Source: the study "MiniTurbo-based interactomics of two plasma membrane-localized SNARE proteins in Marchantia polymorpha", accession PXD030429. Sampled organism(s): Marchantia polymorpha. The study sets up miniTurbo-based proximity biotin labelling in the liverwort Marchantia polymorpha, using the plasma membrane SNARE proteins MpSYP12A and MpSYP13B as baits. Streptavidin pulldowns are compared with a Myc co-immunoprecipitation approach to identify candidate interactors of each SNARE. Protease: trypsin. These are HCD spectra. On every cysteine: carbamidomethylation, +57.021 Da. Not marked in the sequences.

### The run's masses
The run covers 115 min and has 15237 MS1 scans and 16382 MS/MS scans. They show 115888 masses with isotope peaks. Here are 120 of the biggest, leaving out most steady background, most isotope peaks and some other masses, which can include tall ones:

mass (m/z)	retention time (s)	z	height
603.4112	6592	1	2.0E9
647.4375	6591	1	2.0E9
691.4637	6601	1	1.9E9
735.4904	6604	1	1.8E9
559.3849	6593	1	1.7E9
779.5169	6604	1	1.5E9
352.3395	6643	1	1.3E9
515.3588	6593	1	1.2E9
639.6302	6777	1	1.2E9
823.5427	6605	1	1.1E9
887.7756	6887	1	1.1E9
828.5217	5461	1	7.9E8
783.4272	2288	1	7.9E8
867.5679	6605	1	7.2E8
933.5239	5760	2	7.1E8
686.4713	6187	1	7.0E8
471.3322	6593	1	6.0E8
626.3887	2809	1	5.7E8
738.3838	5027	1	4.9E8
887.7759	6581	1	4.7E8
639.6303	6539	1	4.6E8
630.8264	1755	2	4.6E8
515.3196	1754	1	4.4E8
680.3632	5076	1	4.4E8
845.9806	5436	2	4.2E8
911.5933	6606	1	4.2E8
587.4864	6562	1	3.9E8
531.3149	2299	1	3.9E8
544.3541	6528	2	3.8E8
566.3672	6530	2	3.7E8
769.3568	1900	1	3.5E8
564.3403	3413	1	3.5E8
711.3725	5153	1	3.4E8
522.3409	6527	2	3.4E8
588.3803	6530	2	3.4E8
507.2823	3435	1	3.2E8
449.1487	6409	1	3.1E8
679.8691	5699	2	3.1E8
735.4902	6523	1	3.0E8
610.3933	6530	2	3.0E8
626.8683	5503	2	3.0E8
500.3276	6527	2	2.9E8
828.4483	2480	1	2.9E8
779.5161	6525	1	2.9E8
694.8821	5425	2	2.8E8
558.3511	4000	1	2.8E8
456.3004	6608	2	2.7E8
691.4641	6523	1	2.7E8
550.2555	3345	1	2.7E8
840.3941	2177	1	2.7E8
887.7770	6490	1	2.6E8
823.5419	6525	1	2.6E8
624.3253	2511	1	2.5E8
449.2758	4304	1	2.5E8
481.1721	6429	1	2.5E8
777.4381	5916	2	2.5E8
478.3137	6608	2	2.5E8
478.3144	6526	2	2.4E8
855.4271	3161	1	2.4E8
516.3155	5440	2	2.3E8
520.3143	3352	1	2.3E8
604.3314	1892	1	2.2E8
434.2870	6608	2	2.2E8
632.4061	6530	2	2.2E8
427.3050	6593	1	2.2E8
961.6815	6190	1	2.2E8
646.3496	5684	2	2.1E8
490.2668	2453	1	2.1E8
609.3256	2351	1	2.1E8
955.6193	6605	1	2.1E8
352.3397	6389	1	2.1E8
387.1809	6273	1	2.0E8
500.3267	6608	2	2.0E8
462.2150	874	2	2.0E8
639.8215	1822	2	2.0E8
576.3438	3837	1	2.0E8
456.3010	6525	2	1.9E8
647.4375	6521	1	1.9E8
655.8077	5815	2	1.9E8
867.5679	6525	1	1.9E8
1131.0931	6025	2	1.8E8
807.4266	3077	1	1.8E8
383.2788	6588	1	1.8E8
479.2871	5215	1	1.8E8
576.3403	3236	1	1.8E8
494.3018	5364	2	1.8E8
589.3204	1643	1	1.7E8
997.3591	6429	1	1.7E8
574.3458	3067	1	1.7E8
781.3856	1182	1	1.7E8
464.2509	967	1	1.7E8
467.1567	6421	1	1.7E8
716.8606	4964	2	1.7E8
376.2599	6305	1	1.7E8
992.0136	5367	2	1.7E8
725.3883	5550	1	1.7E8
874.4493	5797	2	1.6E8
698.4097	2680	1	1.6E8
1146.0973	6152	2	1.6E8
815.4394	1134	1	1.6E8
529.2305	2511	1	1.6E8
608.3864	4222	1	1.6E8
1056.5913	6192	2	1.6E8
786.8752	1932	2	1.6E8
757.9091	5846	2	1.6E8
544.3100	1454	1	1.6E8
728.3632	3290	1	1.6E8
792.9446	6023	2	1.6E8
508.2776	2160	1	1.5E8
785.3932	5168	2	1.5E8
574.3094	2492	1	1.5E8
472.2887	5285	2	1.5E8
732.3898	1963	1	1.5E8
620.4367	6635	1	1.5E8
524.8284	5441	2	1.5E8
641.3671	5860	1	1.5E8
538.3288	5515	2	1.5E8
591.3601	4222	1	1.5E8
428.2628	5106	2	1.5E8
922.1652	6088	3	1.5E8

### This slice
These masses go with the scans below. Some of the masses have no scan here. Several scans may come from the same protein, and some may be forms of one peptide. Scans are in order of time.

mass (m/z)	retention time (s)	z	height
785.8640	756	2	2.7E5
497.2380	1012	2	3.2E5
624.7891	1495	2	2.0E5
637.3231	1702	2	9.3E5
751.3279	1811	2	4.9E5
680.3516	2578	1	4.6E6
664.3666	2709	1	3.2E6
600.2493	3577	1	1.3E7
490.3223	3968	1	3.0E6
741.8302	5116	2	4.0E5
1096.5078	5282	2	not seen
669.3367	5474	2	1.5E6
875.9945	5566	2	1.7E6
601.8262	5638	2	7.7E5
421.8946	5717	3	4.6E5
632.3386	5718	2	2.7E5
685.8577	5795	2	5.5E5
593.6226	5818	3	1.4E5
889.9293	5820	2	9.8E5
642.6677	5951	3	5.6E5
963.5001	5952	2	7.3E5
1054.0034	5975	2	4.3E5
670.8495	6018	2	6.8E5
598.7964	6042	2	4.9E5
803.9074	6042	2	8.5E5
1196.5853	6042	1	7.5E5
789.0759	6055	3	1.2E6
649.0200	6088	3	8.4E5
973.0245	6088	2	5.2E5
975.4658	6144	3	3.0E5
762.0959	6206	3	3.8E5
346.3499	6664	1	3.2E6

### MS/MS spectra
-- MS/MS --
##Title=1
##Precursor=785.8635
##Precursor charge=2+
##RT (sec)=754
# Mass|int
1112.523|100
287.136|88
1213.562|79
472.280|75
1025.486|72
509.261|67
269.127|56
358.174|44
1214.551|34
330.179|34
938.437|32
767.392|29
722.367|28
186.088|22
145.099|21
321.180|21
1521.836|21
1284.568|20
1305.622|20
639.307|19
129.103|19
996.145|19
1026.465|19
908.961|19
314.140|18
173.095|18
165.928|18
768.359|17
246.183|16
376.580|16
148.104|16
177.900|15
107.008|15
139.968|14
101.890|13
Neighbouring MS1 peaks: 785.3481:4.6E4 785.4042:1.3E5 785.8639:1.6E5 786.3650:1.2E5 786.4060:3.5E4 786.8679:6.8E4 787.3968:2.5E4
Top candidate: ATNATSSSENVSTSSK - almost certain, 99%
Identified fragments:
y(1)-H2O: 129.103
a(2): 145.099
b(2): 173.095
int. NA: 186.088
b(3)-H2O: 269.127
b(3): 287.136
y(3): 321.180
a(4): 330.179
b(4): 358.174
y(5): 509.261
y(7): 722.367
y(9): 938.437
y(10): 1025.486
y(11): 1112.523
y(12): 1213.562
y(13): 1284.568

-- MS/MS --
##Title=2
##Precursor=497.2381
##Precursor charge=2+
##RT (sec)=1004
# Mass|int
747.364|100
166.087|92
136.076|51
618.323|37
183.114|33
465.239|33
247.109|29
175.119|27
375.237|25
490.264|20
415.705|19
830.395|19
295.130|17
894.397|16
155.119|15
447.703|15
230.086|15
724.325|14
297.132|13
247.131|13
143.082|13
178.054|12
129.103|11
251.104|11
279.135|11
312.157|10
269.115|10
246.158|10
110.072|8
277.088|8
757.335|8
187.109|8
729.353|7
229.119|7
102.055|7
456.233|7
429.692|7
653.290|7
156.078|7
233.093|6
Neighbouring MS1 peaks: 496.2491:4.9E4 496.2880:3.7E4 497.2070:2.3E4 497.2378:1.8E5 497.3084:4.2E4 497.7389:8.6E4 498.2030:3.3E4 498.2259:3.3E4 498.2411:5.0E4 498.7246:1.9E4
Top candidate: VM(ox)EQDSLR - almost certain, 99%
Identified fragments:
imm E: 102.055
y(1): 175.119
b(2)-CH4SO: 183.114
b(2): 247.109
b(3)-CH4SO: 312.157
y(3): 375.237
y(7)-CH4SO++: 415.705
y(7)++: 447.703
precursor-CH4SO++: 465.239
y(4): 490.264
y(5): 618.323
y(6)-H2O: 729.353
y(6): 747.364
y(7): 894.397

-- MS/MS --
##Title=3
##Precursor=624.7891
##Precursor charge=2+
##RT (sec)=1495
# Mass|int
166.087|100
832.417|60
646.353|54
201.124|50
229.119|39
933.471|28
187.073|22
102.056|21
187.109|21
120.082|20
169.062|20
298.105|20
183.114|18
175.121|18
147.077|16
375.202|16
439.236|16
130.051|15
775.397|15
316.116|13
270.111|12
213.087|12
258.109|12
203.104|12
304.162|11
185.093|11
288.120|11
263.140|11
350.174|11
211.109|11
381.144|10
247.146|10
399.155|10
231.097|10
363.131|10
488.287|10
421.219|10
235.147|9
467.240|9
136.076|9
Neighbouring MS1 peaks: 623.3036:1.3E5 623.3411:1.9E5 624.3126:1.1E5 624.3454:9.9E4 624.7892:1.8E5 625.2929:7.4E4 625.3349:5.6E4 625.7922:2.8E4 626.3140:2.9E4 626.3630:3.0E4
Top candidate: EGETGEGTLAER - almost certain, 99%
Identified fragments:
a(1): 102.056
b(2)-H2O: 169.062
y(1): 175.121
b(2): 187.073
int. ET-CO: 203.104
int. ET-H2O: 213.087
int. ET: 231.097
a(3): 288.120
b(3)-H2O: 298.105
y(2): 304.162
b(3): 316.116
y(3): 375.202
b(4)-H2O: 399.155
y(9)++: 467.240
y(4): 488.287
y(6): 646.353
y(7): 775.397
y(8): 832.417
y(9): 933.471

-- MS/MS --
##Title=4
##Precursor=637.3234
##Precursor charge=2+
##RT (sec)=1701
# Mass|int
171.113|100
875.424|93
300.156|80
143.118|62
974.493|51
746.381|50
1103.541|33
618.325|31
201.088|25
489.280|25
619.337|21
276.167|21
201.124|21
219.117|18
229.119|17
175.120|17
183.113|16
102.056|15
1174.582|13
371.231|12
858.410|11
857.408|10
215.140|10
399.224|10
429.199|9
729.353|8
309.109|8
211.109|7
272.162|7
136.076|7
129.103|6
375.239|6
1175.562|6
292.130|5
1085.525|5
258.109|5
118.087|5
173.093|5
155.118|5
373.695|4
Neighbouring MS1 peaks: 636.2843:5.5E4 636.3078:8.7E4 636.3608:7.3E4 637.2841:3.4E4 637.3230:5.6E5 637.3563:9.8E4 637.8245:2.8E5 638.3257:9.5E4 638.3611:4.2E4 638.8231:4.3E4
Top candidate: VAEVEQENVTR - almost certain, 99%
Identified fragments:
imm E: 102.056
a(2): 143.118
b(2): 171.113
int. AE-CO: 173.093
y(1): 175.120
int. VT-H2O: 183.113
int. AE: 201.088
int. VT: 201.124
int. EV-H2O: 211.109
int. EV: 229.119
int. EQ: 258.109
a(3): 272.162
y(2): 276.167
b(3): 300.156
a(4): 371.231
y(6)++: 373.695
y(3): 375.239
b(4): 399.224
int. AEVE: 429.199
y(4): 489.280
y(5): 618.325
y(6)-NH3: 729.353
y(6): 746.381
y(7)-H2O: 857.408
y(7)-NH3: 858.410
y(7): 875.424
y(8): 974.493
y(9)-H2O: 1085.525
y(9): 1103.541
y(10): 1174.582

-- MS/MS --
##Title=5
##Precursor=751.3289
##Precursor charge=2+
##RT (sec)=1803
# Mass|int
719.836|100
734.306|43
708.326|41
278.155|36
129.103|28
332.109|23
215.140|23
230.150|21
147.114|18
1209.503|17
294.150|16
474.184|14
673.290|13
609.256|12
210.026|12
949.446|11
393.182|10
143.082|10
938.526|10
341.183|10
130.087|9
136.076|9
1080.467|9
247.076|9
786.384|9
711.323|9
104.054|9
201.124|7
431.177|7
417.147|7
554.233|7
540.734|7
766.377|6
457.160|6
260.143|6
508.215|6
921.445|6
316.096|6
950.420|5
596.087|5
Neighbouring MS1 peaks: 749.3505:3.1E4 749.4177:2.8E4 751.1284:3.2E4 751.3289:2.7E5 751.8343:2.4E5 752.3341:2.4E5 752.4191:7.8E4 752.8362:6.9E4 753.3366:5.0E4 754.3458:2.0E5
Top candidate: none found

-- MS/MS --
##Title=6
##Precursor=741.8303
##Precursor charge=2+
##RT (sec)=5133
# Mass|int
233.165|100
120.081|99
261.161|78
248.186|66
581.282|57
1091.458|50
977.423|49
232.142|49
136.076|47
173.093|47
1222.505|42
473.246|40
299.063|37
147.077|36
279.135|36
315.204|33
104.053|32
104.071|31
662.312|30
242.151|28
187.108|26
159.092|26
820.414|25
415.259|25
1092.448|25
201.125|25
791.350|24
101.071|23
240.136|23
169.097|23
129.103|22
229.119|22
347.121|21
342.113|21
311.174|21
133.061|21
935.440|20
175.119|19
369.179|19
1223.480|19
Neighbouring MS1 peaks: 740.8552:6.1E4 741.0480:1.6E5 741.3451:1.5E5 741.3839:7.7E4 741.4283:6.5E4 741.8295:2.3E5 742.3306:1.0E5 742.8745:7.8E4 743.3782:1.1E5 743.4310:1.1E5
Top candidate: IFMNGEETDVDGR - almost certain, 99%
Identified fragments:
imm M: 104.053
imm F: 120.081
y(1): 175.119
y(2): 232.142
a(2): 233.165
b(2): 261.161
y(6): 662.312
y(7): 791.350
y(9): 977.423
y(10): 1091.458
y(11): 1222.505

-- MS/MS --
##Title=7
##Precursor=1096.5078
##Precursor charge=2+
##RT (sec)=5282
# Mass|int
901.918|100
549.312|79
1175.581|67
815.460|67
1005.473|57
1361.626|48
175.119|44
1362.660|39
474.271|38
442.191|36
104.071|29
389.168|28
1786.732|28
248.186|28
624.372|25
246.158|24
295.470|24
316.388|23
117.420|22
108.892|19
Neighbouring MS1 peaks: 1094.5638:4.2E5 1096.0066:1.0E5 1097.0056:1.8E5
Top candidate: VSDSPSQEGEGLDDTSLDLAR at M+1 - highly likely, 90%
Identified fragments:
y(1): 175.119
y(2): 246.158
b(4): 389.168
int. PSQE: 442.191
y(4): 474.271
y(17)++: 901.918
y(9): 1005.473
y(11): 1175.581

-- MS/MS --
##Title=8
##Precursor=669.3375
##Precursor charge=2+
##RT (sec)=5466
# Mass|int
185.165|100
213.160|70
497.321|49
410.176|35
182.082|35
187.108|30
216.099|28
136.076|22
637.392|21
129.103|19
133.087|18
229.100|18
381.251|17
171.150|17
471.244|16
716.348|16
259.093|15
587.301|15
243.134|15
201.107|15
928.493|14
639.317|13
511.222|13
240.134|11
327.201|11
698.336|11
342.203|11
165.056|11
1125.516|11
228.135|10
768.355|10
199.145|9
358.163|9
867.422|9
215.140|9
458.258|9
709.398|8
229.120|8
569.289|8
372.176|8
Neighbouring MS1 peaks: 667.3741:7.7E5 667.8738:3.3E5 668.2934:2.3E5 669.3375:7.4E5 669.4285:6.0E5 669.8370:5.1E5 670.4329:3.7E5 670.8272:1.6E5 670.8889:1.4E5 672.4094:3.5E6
Top candidate: VLEEVEKTPMY - almost certain, 99%
Identified fragments:
imm Y: 136.076
y(1): 182.082
a(2): 185.165
int. PM-CO: 201.107
b(2): 213.160
int. LE-CO: 215.140
int. PM: 229.100
int. EV: 229.120
int. LE: 243.134
int. EE: 259.093
int. KTP: 327.201
b(3): 342.203
int. EEV: 358.163
int. LEE: 372.176
y(3): 410.176
int. VEKT: 458.258
b(4): 471.244
y(4): 511.222
y(5): 639.317
y(6): 768.355
y(7): 867.422
b(8): 928.493
y(9): 1125.516

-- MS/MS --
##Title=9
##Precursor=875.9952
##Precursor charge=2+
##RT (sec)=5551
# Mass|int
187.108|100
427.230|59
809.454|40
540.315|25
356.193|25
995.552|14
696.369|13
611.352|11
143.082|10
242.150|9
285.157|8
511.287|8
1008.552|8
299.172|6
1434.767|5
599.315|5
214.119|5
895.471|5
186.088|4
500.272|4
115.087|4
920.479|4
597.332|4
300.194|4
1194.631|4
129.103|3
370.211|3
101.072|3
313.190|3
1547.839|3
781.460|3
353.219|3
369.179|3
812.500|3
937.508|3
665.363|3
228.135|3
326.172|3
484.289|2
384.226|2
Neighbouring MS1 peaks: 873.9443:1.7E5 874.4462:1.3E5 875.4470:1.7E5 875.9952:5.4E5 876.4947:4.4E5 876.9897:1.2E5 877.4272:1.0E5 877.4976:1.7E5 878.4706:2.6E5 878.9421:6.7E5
Top candidate: ANVAAIATTSAKLHNIR - less likely, 30%
Identified fragments:
b(2): 186.088
int. VAA: 242.150
b(3): 285.157
b(4): 356.193
b(5): 427.230
b(6): 540.315
b(7): 611.352

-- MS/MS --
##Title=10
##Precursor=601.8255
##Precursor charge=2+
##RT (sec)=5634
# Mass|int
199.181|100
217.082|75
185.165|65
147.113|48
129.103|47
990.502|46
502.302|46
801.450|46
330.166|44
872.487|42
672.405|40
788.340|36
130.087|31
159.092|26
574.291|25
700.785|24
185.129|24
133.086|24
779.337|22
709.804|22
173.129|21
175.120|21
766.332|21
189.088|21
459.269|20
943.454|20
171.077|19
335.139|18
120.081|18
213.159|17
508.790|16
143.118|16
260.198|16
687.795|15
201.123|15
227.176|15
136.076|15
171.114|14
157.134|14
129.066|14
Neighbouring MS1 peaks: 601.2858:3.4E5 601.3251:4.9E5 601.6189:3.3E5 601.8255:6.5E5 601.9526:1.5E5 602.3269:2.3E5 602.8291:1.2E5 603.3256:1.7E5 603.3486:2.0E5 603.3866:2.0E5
Top candidate: TDLAEAVGANLK at M+1 - almost certain, 99%
Identified fragments:
y(1)-H2O: 129.103
y(1)-NH3: 130.087
y(1): 147.113
a(2): 189.088
b(2): 217.082
y(2): 260.198
b(3): 330.166
y(5): 502.302
y(7): 672.405
y(8): 801.450
y(9): 872.487

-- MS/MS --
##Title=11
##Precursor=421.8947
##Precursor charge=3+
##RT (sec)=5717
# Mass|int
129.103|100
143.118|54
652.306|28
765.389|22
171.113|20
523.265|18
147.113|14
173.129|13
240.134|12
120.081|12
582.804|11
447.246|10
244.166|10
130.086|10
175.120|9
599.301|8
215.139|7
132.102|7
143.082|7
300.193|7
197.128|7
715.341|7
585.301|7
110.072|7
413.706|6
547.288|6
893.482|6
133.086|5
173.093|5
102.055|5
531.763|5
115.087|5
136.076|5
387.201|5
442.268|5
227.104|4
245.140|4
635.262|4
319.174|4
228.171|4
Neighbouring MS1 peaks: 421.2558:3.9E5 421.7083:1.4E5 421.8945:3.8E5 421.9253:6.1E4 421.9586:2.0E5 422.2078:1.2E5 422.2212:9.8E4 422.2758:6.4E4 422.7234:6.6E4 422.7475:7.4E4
Top candidate: VAAEKIEGFSGR - almost certain, 99%
Identified fragments:
imm E: 102.055
int. AA-CO: 115.087
imm F: 120.081
int. AA: 143.082
a(2): 143.118
b(2): 171.113
y(1): 175.120
y(3): 319.174
int. AEKI: 442.268
y(8)++: 447.246
y(5): 523.265
y(10)++: 547.288
y(11)++: 582.804
y(6): 652.306
y(7): 765.389
y(8): 893.482

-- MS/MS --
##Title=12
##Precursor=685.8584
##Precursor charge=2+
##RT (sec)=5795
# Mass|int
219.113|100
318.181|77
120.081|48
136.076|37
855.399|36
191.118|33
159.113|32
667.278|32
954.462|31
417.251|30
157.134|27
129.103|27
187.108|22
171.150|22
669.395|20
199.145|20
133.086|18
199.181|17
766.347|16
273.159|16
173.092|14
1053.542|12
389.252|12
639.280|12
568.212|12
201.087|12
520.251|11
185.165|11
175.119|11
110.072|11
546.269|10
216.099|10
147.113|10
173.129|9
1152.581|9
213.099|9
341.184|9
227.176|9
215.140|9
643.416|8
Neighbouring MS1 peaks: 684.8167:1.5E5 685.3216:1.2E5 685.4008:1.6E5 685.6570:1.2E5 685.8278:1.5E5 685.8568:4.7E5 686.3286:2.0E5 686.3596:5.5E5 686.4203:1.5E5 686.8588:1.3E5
Top candidate: AFVVVGDSNGHVGL - more likely than not, 80%
Identified fragments:
imm H: 110.072
imm F: 120.081
int. VV-CO: 171.150
a(2): 191.118
int. VV: 199.145
b(2): 219.113
b(3): 318.181
a(4): 389.252
b(4): 417.251
y(9): 855.399
y(10): 954.462
y(11): 1053.542

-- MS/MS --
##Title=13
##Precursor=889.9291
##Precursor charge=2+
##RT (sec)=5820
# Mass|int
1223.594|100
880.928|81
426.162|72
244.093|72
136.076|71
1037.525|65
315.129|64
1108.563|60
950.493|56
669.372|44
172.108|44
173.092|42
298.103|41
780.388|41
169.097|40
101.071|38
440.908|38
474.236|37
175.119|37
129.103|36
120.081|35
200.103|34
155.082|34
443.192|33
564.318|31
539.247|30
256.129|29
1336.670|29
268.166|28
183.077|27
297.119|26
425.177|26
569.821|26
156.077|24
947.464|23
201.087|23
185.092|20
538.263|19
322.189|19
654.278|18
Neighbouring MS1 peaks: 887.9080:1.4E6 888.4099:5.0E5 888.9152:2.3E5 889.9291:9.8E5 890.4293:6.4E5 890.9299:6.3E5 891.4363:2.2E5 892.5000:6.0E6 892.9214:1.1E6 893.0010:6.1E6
Top candidate: QADQIDASGITDEIFR - almost certain, 99%
Identified fragments:
a(1): 101.071
imm F: 120.081
a(2): 172.108
y(1): 175.119
b(2)-NH3: 183.077
b(2): 200.103
int. DQ: 244.093
b(3)-H2O: 297.119
b(3)-NH3: 298.103
b(3): 315.129
y(2): 322.189
b(4)-H2O: 425.177
b(4)-NH3: 426.162
b(4): 443.192
b(5)-H2O: 538.263
b(5)-NH3: 539.247
y(4): 564.318
b(6)-NH3: 654.278
y(6): 780.388
precursor-H2O++: 880.928
y(8): 950.493
y(9): 1037.525
y(10): 1108.563
y(11): 1223.594
y(12): 1336.670

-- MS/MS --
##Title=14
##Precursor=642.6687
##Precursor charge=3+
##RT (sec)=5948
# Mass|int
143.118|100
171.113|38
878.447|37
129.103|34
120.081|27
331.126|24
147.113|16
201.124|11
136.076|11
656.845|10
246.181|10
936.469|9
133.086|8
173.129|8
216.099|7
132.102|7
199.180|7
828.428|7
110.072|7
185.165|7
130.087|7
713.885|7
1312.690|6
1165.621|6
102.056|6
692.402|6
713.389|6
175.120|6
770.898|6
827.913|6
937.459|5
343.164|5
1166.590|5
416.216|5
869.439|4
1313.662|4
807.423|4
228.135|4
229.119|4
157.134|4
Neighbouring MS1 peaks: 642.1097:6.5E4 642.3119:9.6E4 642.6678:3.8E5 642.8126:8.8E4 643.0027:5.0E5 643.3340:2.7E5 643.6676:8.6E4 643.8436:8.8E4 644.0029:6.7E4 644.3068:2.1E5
Top candidate: AVTNDIFTKEDGEFLVK - almost certain, 99%
Identified fragments:
imm E: 102.056
imm F: 120.081
y(1)-H2O: 129.103
y(1)-NH3: 130.087
a(2): 143.118
y(1): 147.113
b(2): 171.113
int. VT-CO: 173.129
int. VT: 201.124
int. TN: 216.099
int. DI: 229.119
y(2): 246.181
int. TND: 331.126
int. NDI: 343.164
y(11)++: 656.845
y(6): 692.402
y(12)++: 713.389
y(12)++ isotope: 713.885
y(13)++: 770.898
y(7): 807.423
y(14)++: 827.913
y(15)-H2O++: 869.439
y(15)++: 878.447
y(8): 936.469
y(10): 1165.621
y(11): 1312.690

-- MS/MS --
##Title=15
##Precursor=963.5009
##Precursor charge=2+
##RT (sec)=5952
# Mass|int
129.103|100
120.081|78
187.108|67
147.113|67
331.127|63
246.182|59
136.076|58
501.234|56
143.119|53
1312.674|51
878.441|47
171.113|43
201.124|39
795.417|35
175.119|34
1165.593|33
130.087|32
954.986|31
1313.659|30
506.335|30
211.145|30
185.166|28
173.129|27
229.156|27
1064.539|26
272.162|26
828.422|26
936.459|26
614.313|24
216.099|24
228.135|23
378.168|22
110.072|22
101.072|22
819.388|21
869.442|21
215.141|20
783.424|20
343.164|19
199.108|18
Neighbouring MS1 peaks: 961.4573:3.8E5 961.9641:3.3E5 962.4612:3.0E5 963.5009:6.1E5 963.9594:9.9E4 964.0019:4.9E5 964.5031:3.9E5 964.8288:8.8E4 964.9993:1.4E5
Same neutral mass as scan 14, in a different charge state and at about the same time. Recurring here: scan 14's b(2), y(1), y(2), y(8), y(11) and y(15)++.
Top candidate: AVTNDIFTKEDGEFLVK - almost certain, 99%
Identified fragments:
imm F: 120.081
y(1)-H2O: 129.103
y(1)-NH3: 130.087
a(2): 143.119
y(1): 147.113
b(2): 171.113
int. VT-CO: 173.129
int. VT: 201.124
int. TN: 216.099
y(2)-NH3: 229.156
y(2): 246.182
b(3): 272.162
int. TND: 331.127
int. NDI: 343.164
b(5): 501.234
y(4): 506.335
b(6): 614.313
y(15)-H2O++: 869.442
y(15)++: 878.441
y(8): 936.459
precursor-NH3++: 954.986
y(10): 1165.593
y(11): 1312.674

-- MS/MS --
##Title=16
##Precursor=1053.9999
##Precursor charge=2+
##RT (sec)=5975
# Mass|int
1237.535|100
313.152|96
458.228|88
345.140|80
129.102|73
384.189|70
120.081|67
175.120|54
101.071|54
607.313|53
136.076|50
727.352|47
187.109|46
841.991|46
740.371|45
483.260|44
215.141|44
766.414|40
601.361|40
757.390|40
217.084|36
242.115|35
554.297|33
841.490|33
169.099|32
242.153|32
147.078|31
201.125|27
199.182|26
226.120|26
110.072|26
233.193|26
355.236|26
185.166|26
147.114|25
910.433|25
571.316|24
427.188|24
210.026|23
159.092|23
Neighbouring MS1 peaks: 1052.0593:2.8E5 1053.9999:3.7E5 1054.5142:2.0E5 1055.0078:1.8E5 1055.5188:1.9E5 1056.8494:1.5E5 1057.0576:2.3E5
Top candidate: SEQLIWLPEGSEMPFDTK - highly likely, 90%
Identified fragments:
imm Q: 101.071
imm F: 120.081
y(1)-H2O: 129.102
y(1): 147.114
imm W: 159.092
b(2): 217.084
b(3): 345.140
int. QLI: 355.236
b(4): 458.228
b(5): 571.316
y(5): 607.313
b(6)-NH3: 740.371
b(6): 757.390
y(11): 1237.535

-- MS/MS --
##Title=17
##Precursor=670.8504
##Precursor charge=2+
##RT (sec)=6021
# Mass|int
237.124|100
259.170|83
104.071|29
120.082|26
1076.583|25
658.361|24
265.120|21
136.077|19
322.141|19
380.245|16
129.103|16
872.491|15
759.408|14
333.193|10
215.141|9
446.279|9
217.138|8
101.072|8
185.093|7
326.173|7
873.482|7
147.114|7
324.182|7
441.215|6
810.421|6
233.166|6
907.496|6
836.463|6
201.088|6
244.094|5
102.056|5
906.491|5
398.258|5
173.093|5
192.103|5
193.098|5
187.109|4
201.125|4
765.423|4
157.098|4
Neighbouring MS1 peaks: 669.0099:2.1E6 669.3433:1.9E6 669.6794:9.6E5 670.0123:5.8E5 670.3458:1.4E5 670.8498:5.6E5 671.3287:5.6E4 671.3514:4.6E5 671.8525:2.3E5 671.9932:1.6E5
Top candidate: TYGFLTPDLWK - almost certain, 99%
Identified fragments:
imm F: 120.082
y(1)-H2O: 129.103
imm Y: 136.077
y(1): 147.114
int. LT: 215.141
a(2): 237.124
b(2): 265.120
b(3): 322.141
int. PDL: 326.173
y(2): 333.193
y(3): 446.279
y(5): 658.361
y(6): 759.408
y(7): 872.491
y(9): 1076.583

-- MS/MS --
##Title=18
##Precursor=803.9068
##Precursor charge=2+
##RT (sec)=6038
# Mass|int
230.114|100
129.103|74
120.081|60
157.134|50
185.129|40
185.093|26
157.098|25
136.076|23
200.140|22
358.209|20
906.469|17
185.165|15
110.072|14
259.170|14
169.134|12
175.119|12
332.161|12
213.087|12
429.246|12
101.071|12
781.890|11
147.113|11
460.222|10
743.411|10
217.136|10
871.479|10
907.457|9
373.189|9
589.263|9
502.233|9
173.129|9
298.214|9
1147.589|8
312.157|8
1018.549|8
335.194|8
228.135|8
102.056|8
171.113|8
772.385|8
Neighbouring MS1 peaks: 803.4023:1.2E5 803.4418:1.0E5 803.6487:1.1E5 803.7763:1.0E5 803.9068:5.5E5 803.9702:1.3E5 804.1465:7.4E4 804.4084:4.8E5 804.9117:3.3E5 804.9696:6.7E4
Top candidate: SPFQEFTDLLAKPN - almost certain, 99%
Identified fragments:
imm Q: 101.071
imm E: 102.056
imm F: 120.081
a(2): 157.098
int. LA-CO: 157.134
b(2): 185.093
int. LA: 185.129
int. AK: 200.140
y(2)-NH3: 213.087
y(2): 230.114
int. LLA: 298.214
b(3): 332.161
y(3): 358.209
int. PFQ: 373.189
y(4): 429.246
b(4): 460.222
int. PFQE: 502.233
b(5): 589.263
y(9): 1018.549

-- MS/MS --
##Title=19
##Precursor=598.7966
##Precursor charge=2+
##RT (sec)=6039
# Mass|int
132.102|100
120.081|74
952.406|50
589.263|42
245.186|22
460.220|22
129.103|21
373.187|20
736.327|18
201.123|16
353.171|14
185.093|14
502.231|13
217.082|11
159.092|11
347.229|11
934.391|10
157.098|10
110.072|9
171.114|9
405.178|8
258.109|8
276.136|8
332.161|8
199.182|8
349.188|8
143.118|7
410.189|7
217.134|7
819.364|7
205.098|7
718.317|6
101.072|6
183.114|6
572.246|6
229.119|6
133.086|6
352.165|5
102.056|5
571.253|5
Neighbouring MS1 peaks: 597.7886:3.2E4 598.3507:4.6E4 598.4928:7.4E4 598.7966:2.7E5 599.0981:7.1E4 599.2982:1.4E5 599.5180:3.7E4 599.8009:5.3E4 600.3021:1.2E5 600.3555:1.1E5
Relative to scan 18, this peptide measures about 410.22 Da lighter. Recurring here: that scan's b(2), b(3), b(4) and b(5).
Top candidate: SPFQEFTDLL - almost certain, 99%
Identified fragments:
imm Q: 101.072
imm E: 102.056
imm F: 120.081
y(1): 132.102
a(2): 157.098
b(2): 185.093
int. DL-CO: 201.123
int. TD: 217.082
int. DL: 229.119
y(2): 245.186
int. QE: 258.109
int. FQ: 276.136
b(3): 332.161
int. PFQ: 373.187
int. FQE: 405.178
b(4): 460.220
int. PFQE: 502.231
b(5)-H2O: 571.253
b(5): 589.263
b(6)-H2O: 718.317
b(6): 736.327
b(7)-H2O: 819.364
b(8)-H2O: 934.391
b(8): 952.406

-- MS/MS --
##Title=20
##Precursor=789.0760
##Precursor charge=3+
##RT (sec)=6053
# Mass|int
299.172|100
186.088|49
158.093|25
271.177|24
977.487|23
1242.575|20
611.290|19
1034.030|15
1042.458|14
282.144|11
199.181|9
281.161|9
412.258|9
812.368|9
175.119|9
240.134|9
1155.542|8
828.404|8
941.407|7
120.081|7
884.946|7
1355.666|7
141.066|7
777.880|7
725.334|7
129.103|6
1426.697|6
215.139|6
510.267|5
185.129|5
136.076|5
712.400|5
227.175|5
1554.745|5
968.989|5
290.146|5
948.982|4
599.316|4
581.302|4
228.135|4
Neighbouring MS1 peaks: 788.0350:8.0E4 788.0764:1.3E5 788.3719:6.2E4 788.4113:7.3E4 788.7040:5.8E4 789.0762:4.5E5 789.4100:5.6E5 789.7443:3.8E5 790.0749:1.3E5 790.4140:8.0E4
Top candidate: NALLGGALTGAALSLTESNPSHDR - almost certain, 99%
Identified fragments:
a(2): 158.093
y(1): 175.119
int. AL: 185.129
b(2): 186.088
int. LL-CO: 199.181
int. LT: 215.139
int. LL: 227.175
int. LGG: 228.135
a(3): 271.177
b(3)-H2O: 281.161
b(3)-NH3: 282.144
y(2): 290.146
b(3): 299.172
b(4): 412.258
y(5): 611.290
y(6): 725.334
y(15)++: 777.880
y(7): 812.368
y(16)++: 828.404
y(17)++: 884.946
y(8): 941.407
y(19)++: 948.982
y(20)++: 977.487
y(21)++: 1034.030
y(9): 1042.458
y(10): 1155.542
y(11): 1242.575
y(12): 1355.666
y(13): 1426.697
y(15): 1554.745

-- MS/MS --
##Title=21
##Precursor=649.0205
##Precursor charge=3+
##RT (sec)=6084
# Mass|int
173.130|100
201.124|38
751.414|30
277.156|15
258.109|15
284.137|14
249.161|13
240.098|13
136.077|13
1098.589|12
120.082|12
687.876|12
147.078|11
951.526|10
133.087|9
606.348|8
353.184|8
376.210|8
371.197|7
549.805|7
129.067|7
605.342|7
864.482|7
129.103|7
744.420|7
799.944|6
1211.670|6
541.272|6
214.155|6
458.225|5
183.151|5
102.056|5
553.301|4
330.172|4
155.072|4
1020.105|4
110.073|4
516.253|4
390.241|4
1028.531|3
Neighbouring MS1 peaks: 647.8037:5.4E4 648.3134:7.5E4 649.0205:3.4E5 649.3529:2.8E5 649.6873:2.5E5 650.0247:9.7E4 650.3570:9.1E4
Top candidate: SLEQIYLFSLPIKEHQ - almost certain, 99%
Identified fragments:
imm E: 102.056
imm H: 110.073
imm F: 120.082
y(1)-H2O: 129.067
imm Y: 136.077
y(1): 147.078
a(2): 173.130
b(2): 201.124
int. EQ-H2O: 240.098
int. IY-CO: 249.161
int. EQ: 258.109
int. IY: 277.156
y(2): 284.137
b(3): 330.172
int. LEQ-H2O: 353.184
int. LEQ: 371.197
y(6)++: 376.210
int. IYL: 390.241
b(4): 458.225
y(4): 541.272
y(9)++: 549.805
b(5)-H2O: 553.301
int. PIKEH: 605.342
y(10)++: 606.348
y(11)++: 687.876
y(12)++: 744.420
y(6): 751.414
y(13)-NH3++: 799.944
y(7): 864.482
y(8): 951.526
y(9): 1098.589
y(10): 1211.670

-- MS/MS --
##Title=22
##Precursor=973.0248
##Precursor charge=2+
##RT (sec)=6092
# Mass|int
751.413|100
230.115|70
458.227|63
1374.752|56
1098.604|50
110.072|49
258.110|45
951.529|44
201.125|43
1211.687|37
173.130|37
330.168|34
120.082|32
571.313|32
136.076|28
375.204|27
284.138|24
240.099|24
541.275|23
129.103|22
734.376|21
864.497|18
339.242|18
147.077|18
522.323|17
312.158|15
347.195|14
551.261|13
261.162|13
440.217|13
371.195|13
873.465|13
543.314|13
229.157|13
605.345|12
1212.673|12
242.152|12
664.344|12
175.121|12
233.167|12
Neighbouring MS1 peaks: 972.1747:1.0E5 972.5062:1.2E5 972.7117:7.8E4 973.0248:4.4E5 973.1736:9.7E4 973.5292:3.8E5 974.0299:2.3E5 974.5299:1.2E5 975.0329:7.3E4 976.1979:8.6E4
Same neutral mass as scan 21, in a different charge state and at about the same time. Shared peaks include scan 21's y(1), y(2), y(4), y(6), y(7), y(8), y(9) and y(10).
Top candidate: SLEQIYLFSLPIKEHQ - almost certain, 99%
Identified fragments:
imm H: 110.072
imm F: 120.082
imm Y: 136.076
y(1): 147.077
a(2): 173.130
b(2): 201.125
int. EQ-CO: 230.115
int. LF-CO: 233.167
int. EQ-H2O: 240.099
int. QI: 242.152
int. EQ: 258.110
int. LF: 261.162
y(2): 284.138
b(3)-H2O: 312.158
b(3): 330.168
int. PIK: 339.242
int. LEQ: 371.195
b(4)-H2O: 440.217
b(4): 458.227
y(4): 541.275
a(5): 543.314
b(5): 571.313
int. PIKEH: 605.345
b(6): 734.376
y(6): 751.413
y(7): 864.497
y(8): 951.529
y(9): 1098.604
y(10): 1211.687
y(11): 1374.752

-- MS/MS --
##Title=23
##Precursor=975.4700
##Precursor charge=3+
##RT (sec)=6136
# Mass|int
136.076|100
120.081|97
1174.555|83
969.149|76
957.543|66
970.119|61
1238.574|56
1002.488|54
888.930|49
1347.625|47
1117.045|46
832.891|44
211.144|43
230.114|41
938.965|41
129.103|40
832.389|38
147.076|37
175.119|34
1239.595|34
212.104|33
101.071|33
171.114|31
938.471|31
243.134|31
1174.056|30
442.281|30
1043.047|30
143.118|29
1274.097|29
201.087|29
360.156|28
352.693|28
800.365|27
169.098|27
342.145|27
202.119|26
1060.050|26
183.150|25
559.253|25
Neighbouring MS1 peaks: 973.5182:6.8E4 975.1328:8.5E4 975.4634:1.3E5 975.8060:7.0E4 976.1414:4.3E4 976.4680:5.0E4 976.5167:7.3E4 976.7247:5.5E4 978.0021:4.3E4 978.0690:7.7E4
Top candidate: QTFAEDDIQVLGQMIEQASDSTGQRR at M+1 - highly likely, 90%
Identified fragments:
a(1): 101.071
imm F: 120.081
y(1): 175.119
int. AE: 201.087
a(2): 202.119
b(2)-H2O: 212.104
b(2): 230.114
int. IE: 243.134
y(6)++: 352.693
b(3)-NH3: 360.156
b(5)-H2O: 559.253
y(15)++: 832.389
y(15)++ isotope: 832.891
y(16)++: 888.930
y(17)++: 938.471
y(17)++ isotope: 938.965
precursor-H2O+++: 969.149
y(18)++: 1002.488
y(21)++: 1174.056
y(21)++ isotope: 1174.555
y(22)++: 1238.574
y(23)++: 1274.097
y(24)++: 1347.625

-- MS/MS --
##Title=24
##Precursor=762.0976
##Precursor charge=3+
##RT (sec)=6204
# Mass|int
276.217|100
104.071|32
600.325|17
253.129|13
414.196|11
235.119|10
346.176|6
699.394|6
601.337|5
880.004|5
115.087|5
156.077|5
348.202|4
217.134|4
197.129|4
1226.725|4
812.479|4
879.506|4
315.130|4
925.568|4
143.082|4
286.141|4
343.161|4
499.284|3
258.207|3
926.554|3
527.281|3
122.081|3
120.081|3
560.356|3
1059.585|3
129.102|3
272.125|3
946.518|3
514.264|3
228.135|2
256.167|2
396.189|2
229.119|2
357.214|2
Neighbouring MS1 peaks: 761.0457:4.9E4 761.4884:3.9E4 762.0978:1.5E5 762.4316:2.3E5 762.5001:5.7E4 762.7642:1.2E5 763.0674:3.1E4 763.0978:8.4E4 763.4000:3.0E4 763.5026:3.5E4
Top candidate: AAIDGVPFTSVTSLLIVPHLPH - highly likely, 90%
Identified fragments:
a(2): 115.087
imm F: 120.081
b(2): 143.082
y(1): 156.077
y(2)-H2O: 235.119
y(2): 253.129
b(3): 256.167
int. DGV: 272.125
int. IDG: 286.141
int. PFT: 346.176
y(3)-H2O: 348.202
a(6): 499.284
b(6): 527.281
y(5): 600.325
y(6): 699.394
y(7): 812.479
y(16)++: 879.506
y(16)++ isotope: 880.004
y(8): 925.568
y(11): 1226.725

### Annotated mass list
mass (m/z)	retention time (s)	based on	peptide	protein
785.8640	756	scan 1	ATNATSSSENVSTSSK	Uncharacterized protein (A0A176VII8)
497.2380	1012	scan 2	VM(ox)EQDSLR	Urease accessory protein G (A0A176VYN0)
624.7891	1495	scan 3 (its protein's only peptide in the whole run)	EGETGEGTLAER	Uncharacterized protein (A0A176WN33) (rests on one peptide)
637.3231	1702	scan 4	VAEVEQENVTR	Uncharacterized protein (A0A176VII8)
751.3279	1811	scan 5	unassigned	-
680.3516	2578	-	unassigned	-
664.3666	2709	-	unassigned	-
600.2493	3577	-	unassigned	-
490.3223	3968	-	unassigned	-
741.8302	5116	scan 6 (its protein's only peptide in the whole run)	IFMNGEETDVDGR	Phytase-like domain-containing protein (A0A176WNN9) (rests on one peptide)
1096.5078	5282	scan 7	VSDSPSQEGEGLDDTSLDLAR at M+1	Uncharacterized protein (A0A176VII8)
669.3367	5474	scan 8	VLEEVEKTPMY	Small ribosomal subunit protein uS5 (A0A176W7S6)
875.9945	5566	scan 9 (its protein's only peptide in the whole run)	ANVAAIATTSAKLHNIR (only a guess)	Enkurin domain-containing protein (A0AAF6B3Q8), if the peptide is right (rests on one peptide)
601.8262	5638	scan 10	TDLAEAVGANLK at M+1	Urease accessory protein G (A0A176VYN0)
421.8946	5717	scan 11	VAAEKIEGFSGR	AAA+ ATPase domain-containing protein (A0A176WS87)
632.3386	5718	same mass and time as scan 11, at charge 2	VAAEKIEGFSGR	AAA+ ATPase domain-containing protein (A0A176WS87)
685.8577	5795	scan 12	AFVVVGDSNGHVGL (uncertain)	Small ribosomal subunit protein uS5 (A0A176W7S6), if the peptide is right
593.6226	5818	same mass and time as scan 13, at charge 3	QADQIDASGITDEIFR	AAA+ ATPase domain-containing protein (A0A176WS87)
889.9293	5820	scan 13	QADQIDASGITDEIFR	AAA+ ATPase domain-containing protein (A0A176WS87)
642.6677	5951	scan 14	AVTNDIFTKEDGEFLVK	Urease accessory protein G (A0A176VYN0)
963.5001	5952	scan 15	AVTNDIFTKEDGEFLVK	Urease accessory protein G (A0A176VYN0)
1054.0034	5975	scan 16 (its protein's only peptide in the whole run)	SEQLIWLPEGSEMPFDTK	DNA-directed RNA polymerases I and III subunit RPAC1 (A0AAF6BUH0) (rests on one peptide)
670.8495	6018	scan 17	TYGFLTPDLWK	a variant or close relative of Small ribosomal subunit protein uS5 (A0A176W7S6)
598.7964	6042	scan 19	SPFQEFTDLL	Small ribosomal subunit protein uS5 (A0A176W7S6)
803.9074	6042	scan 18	SPFQEFTDLLAKPN	Small ribosomal subunit protein uS5 (A0A176W7S6)
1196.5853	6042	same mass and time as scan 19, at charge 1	SPFQEFTDLL	Small ribosomal subunit protein uS5 (A0A176W7S6)
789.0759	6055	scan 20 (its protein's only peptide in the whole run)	NALLGGALTGAALSLTESNPSHDR	Uncharacterized protein (A0A176WSZ5) (rests on one peptide)
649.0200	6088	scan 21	SLEQIYLFSLPIKEHQ	Small ribosomal subunit protein uS5 (A0A176W7S6)
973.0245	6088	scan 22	SLEQIYLFSLPIKEHQ	Small ribosomal subunit protein uS5 (A0A176W7S6)
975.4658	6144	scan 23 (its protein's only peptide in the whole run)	QTFAEDDIQVLGQMIEQASDSTGQRR at M+1	Uncharacterized protein (A0AAF6ANV0) (rests on one peptide)
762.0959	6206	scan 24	AAIDGVPFTSVTSLLIVPHLPH	Uncharacterized protein (A0A176VII8)
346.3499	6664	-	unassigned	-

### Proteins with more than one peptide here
- Scans 1, 4, 7 and 24: 4 peptides of Uncharacterized protein (AXG93_3818s1290, A0A176VII8). These scans cover residues 478-488, 511-526, 1584-1604 and 2428-2449 of its 2740 residues.
- Scans 2, 10, 14 and 15: 3 peptides of Urease accessory protein G (AXG93_2145s1800, A0A176VYN0). These scans cover residues 117-133 and 230-249 of its 343 residues.
- Scans 8, 17, 18, 19, 21 and 22: 5 peptides of Small ribosomal subunit protein uS5 (AXG93_1390s1030, A0A176W7S6) or of its close relatives. Scan 12 may belong here too.
- Scans 11 and 13: 2 peptides of AAA+ ATPase domain-containing protein (AXG93_1154s1590, A0A176WS87). These scans cover residues 550-577 of its 649 residues.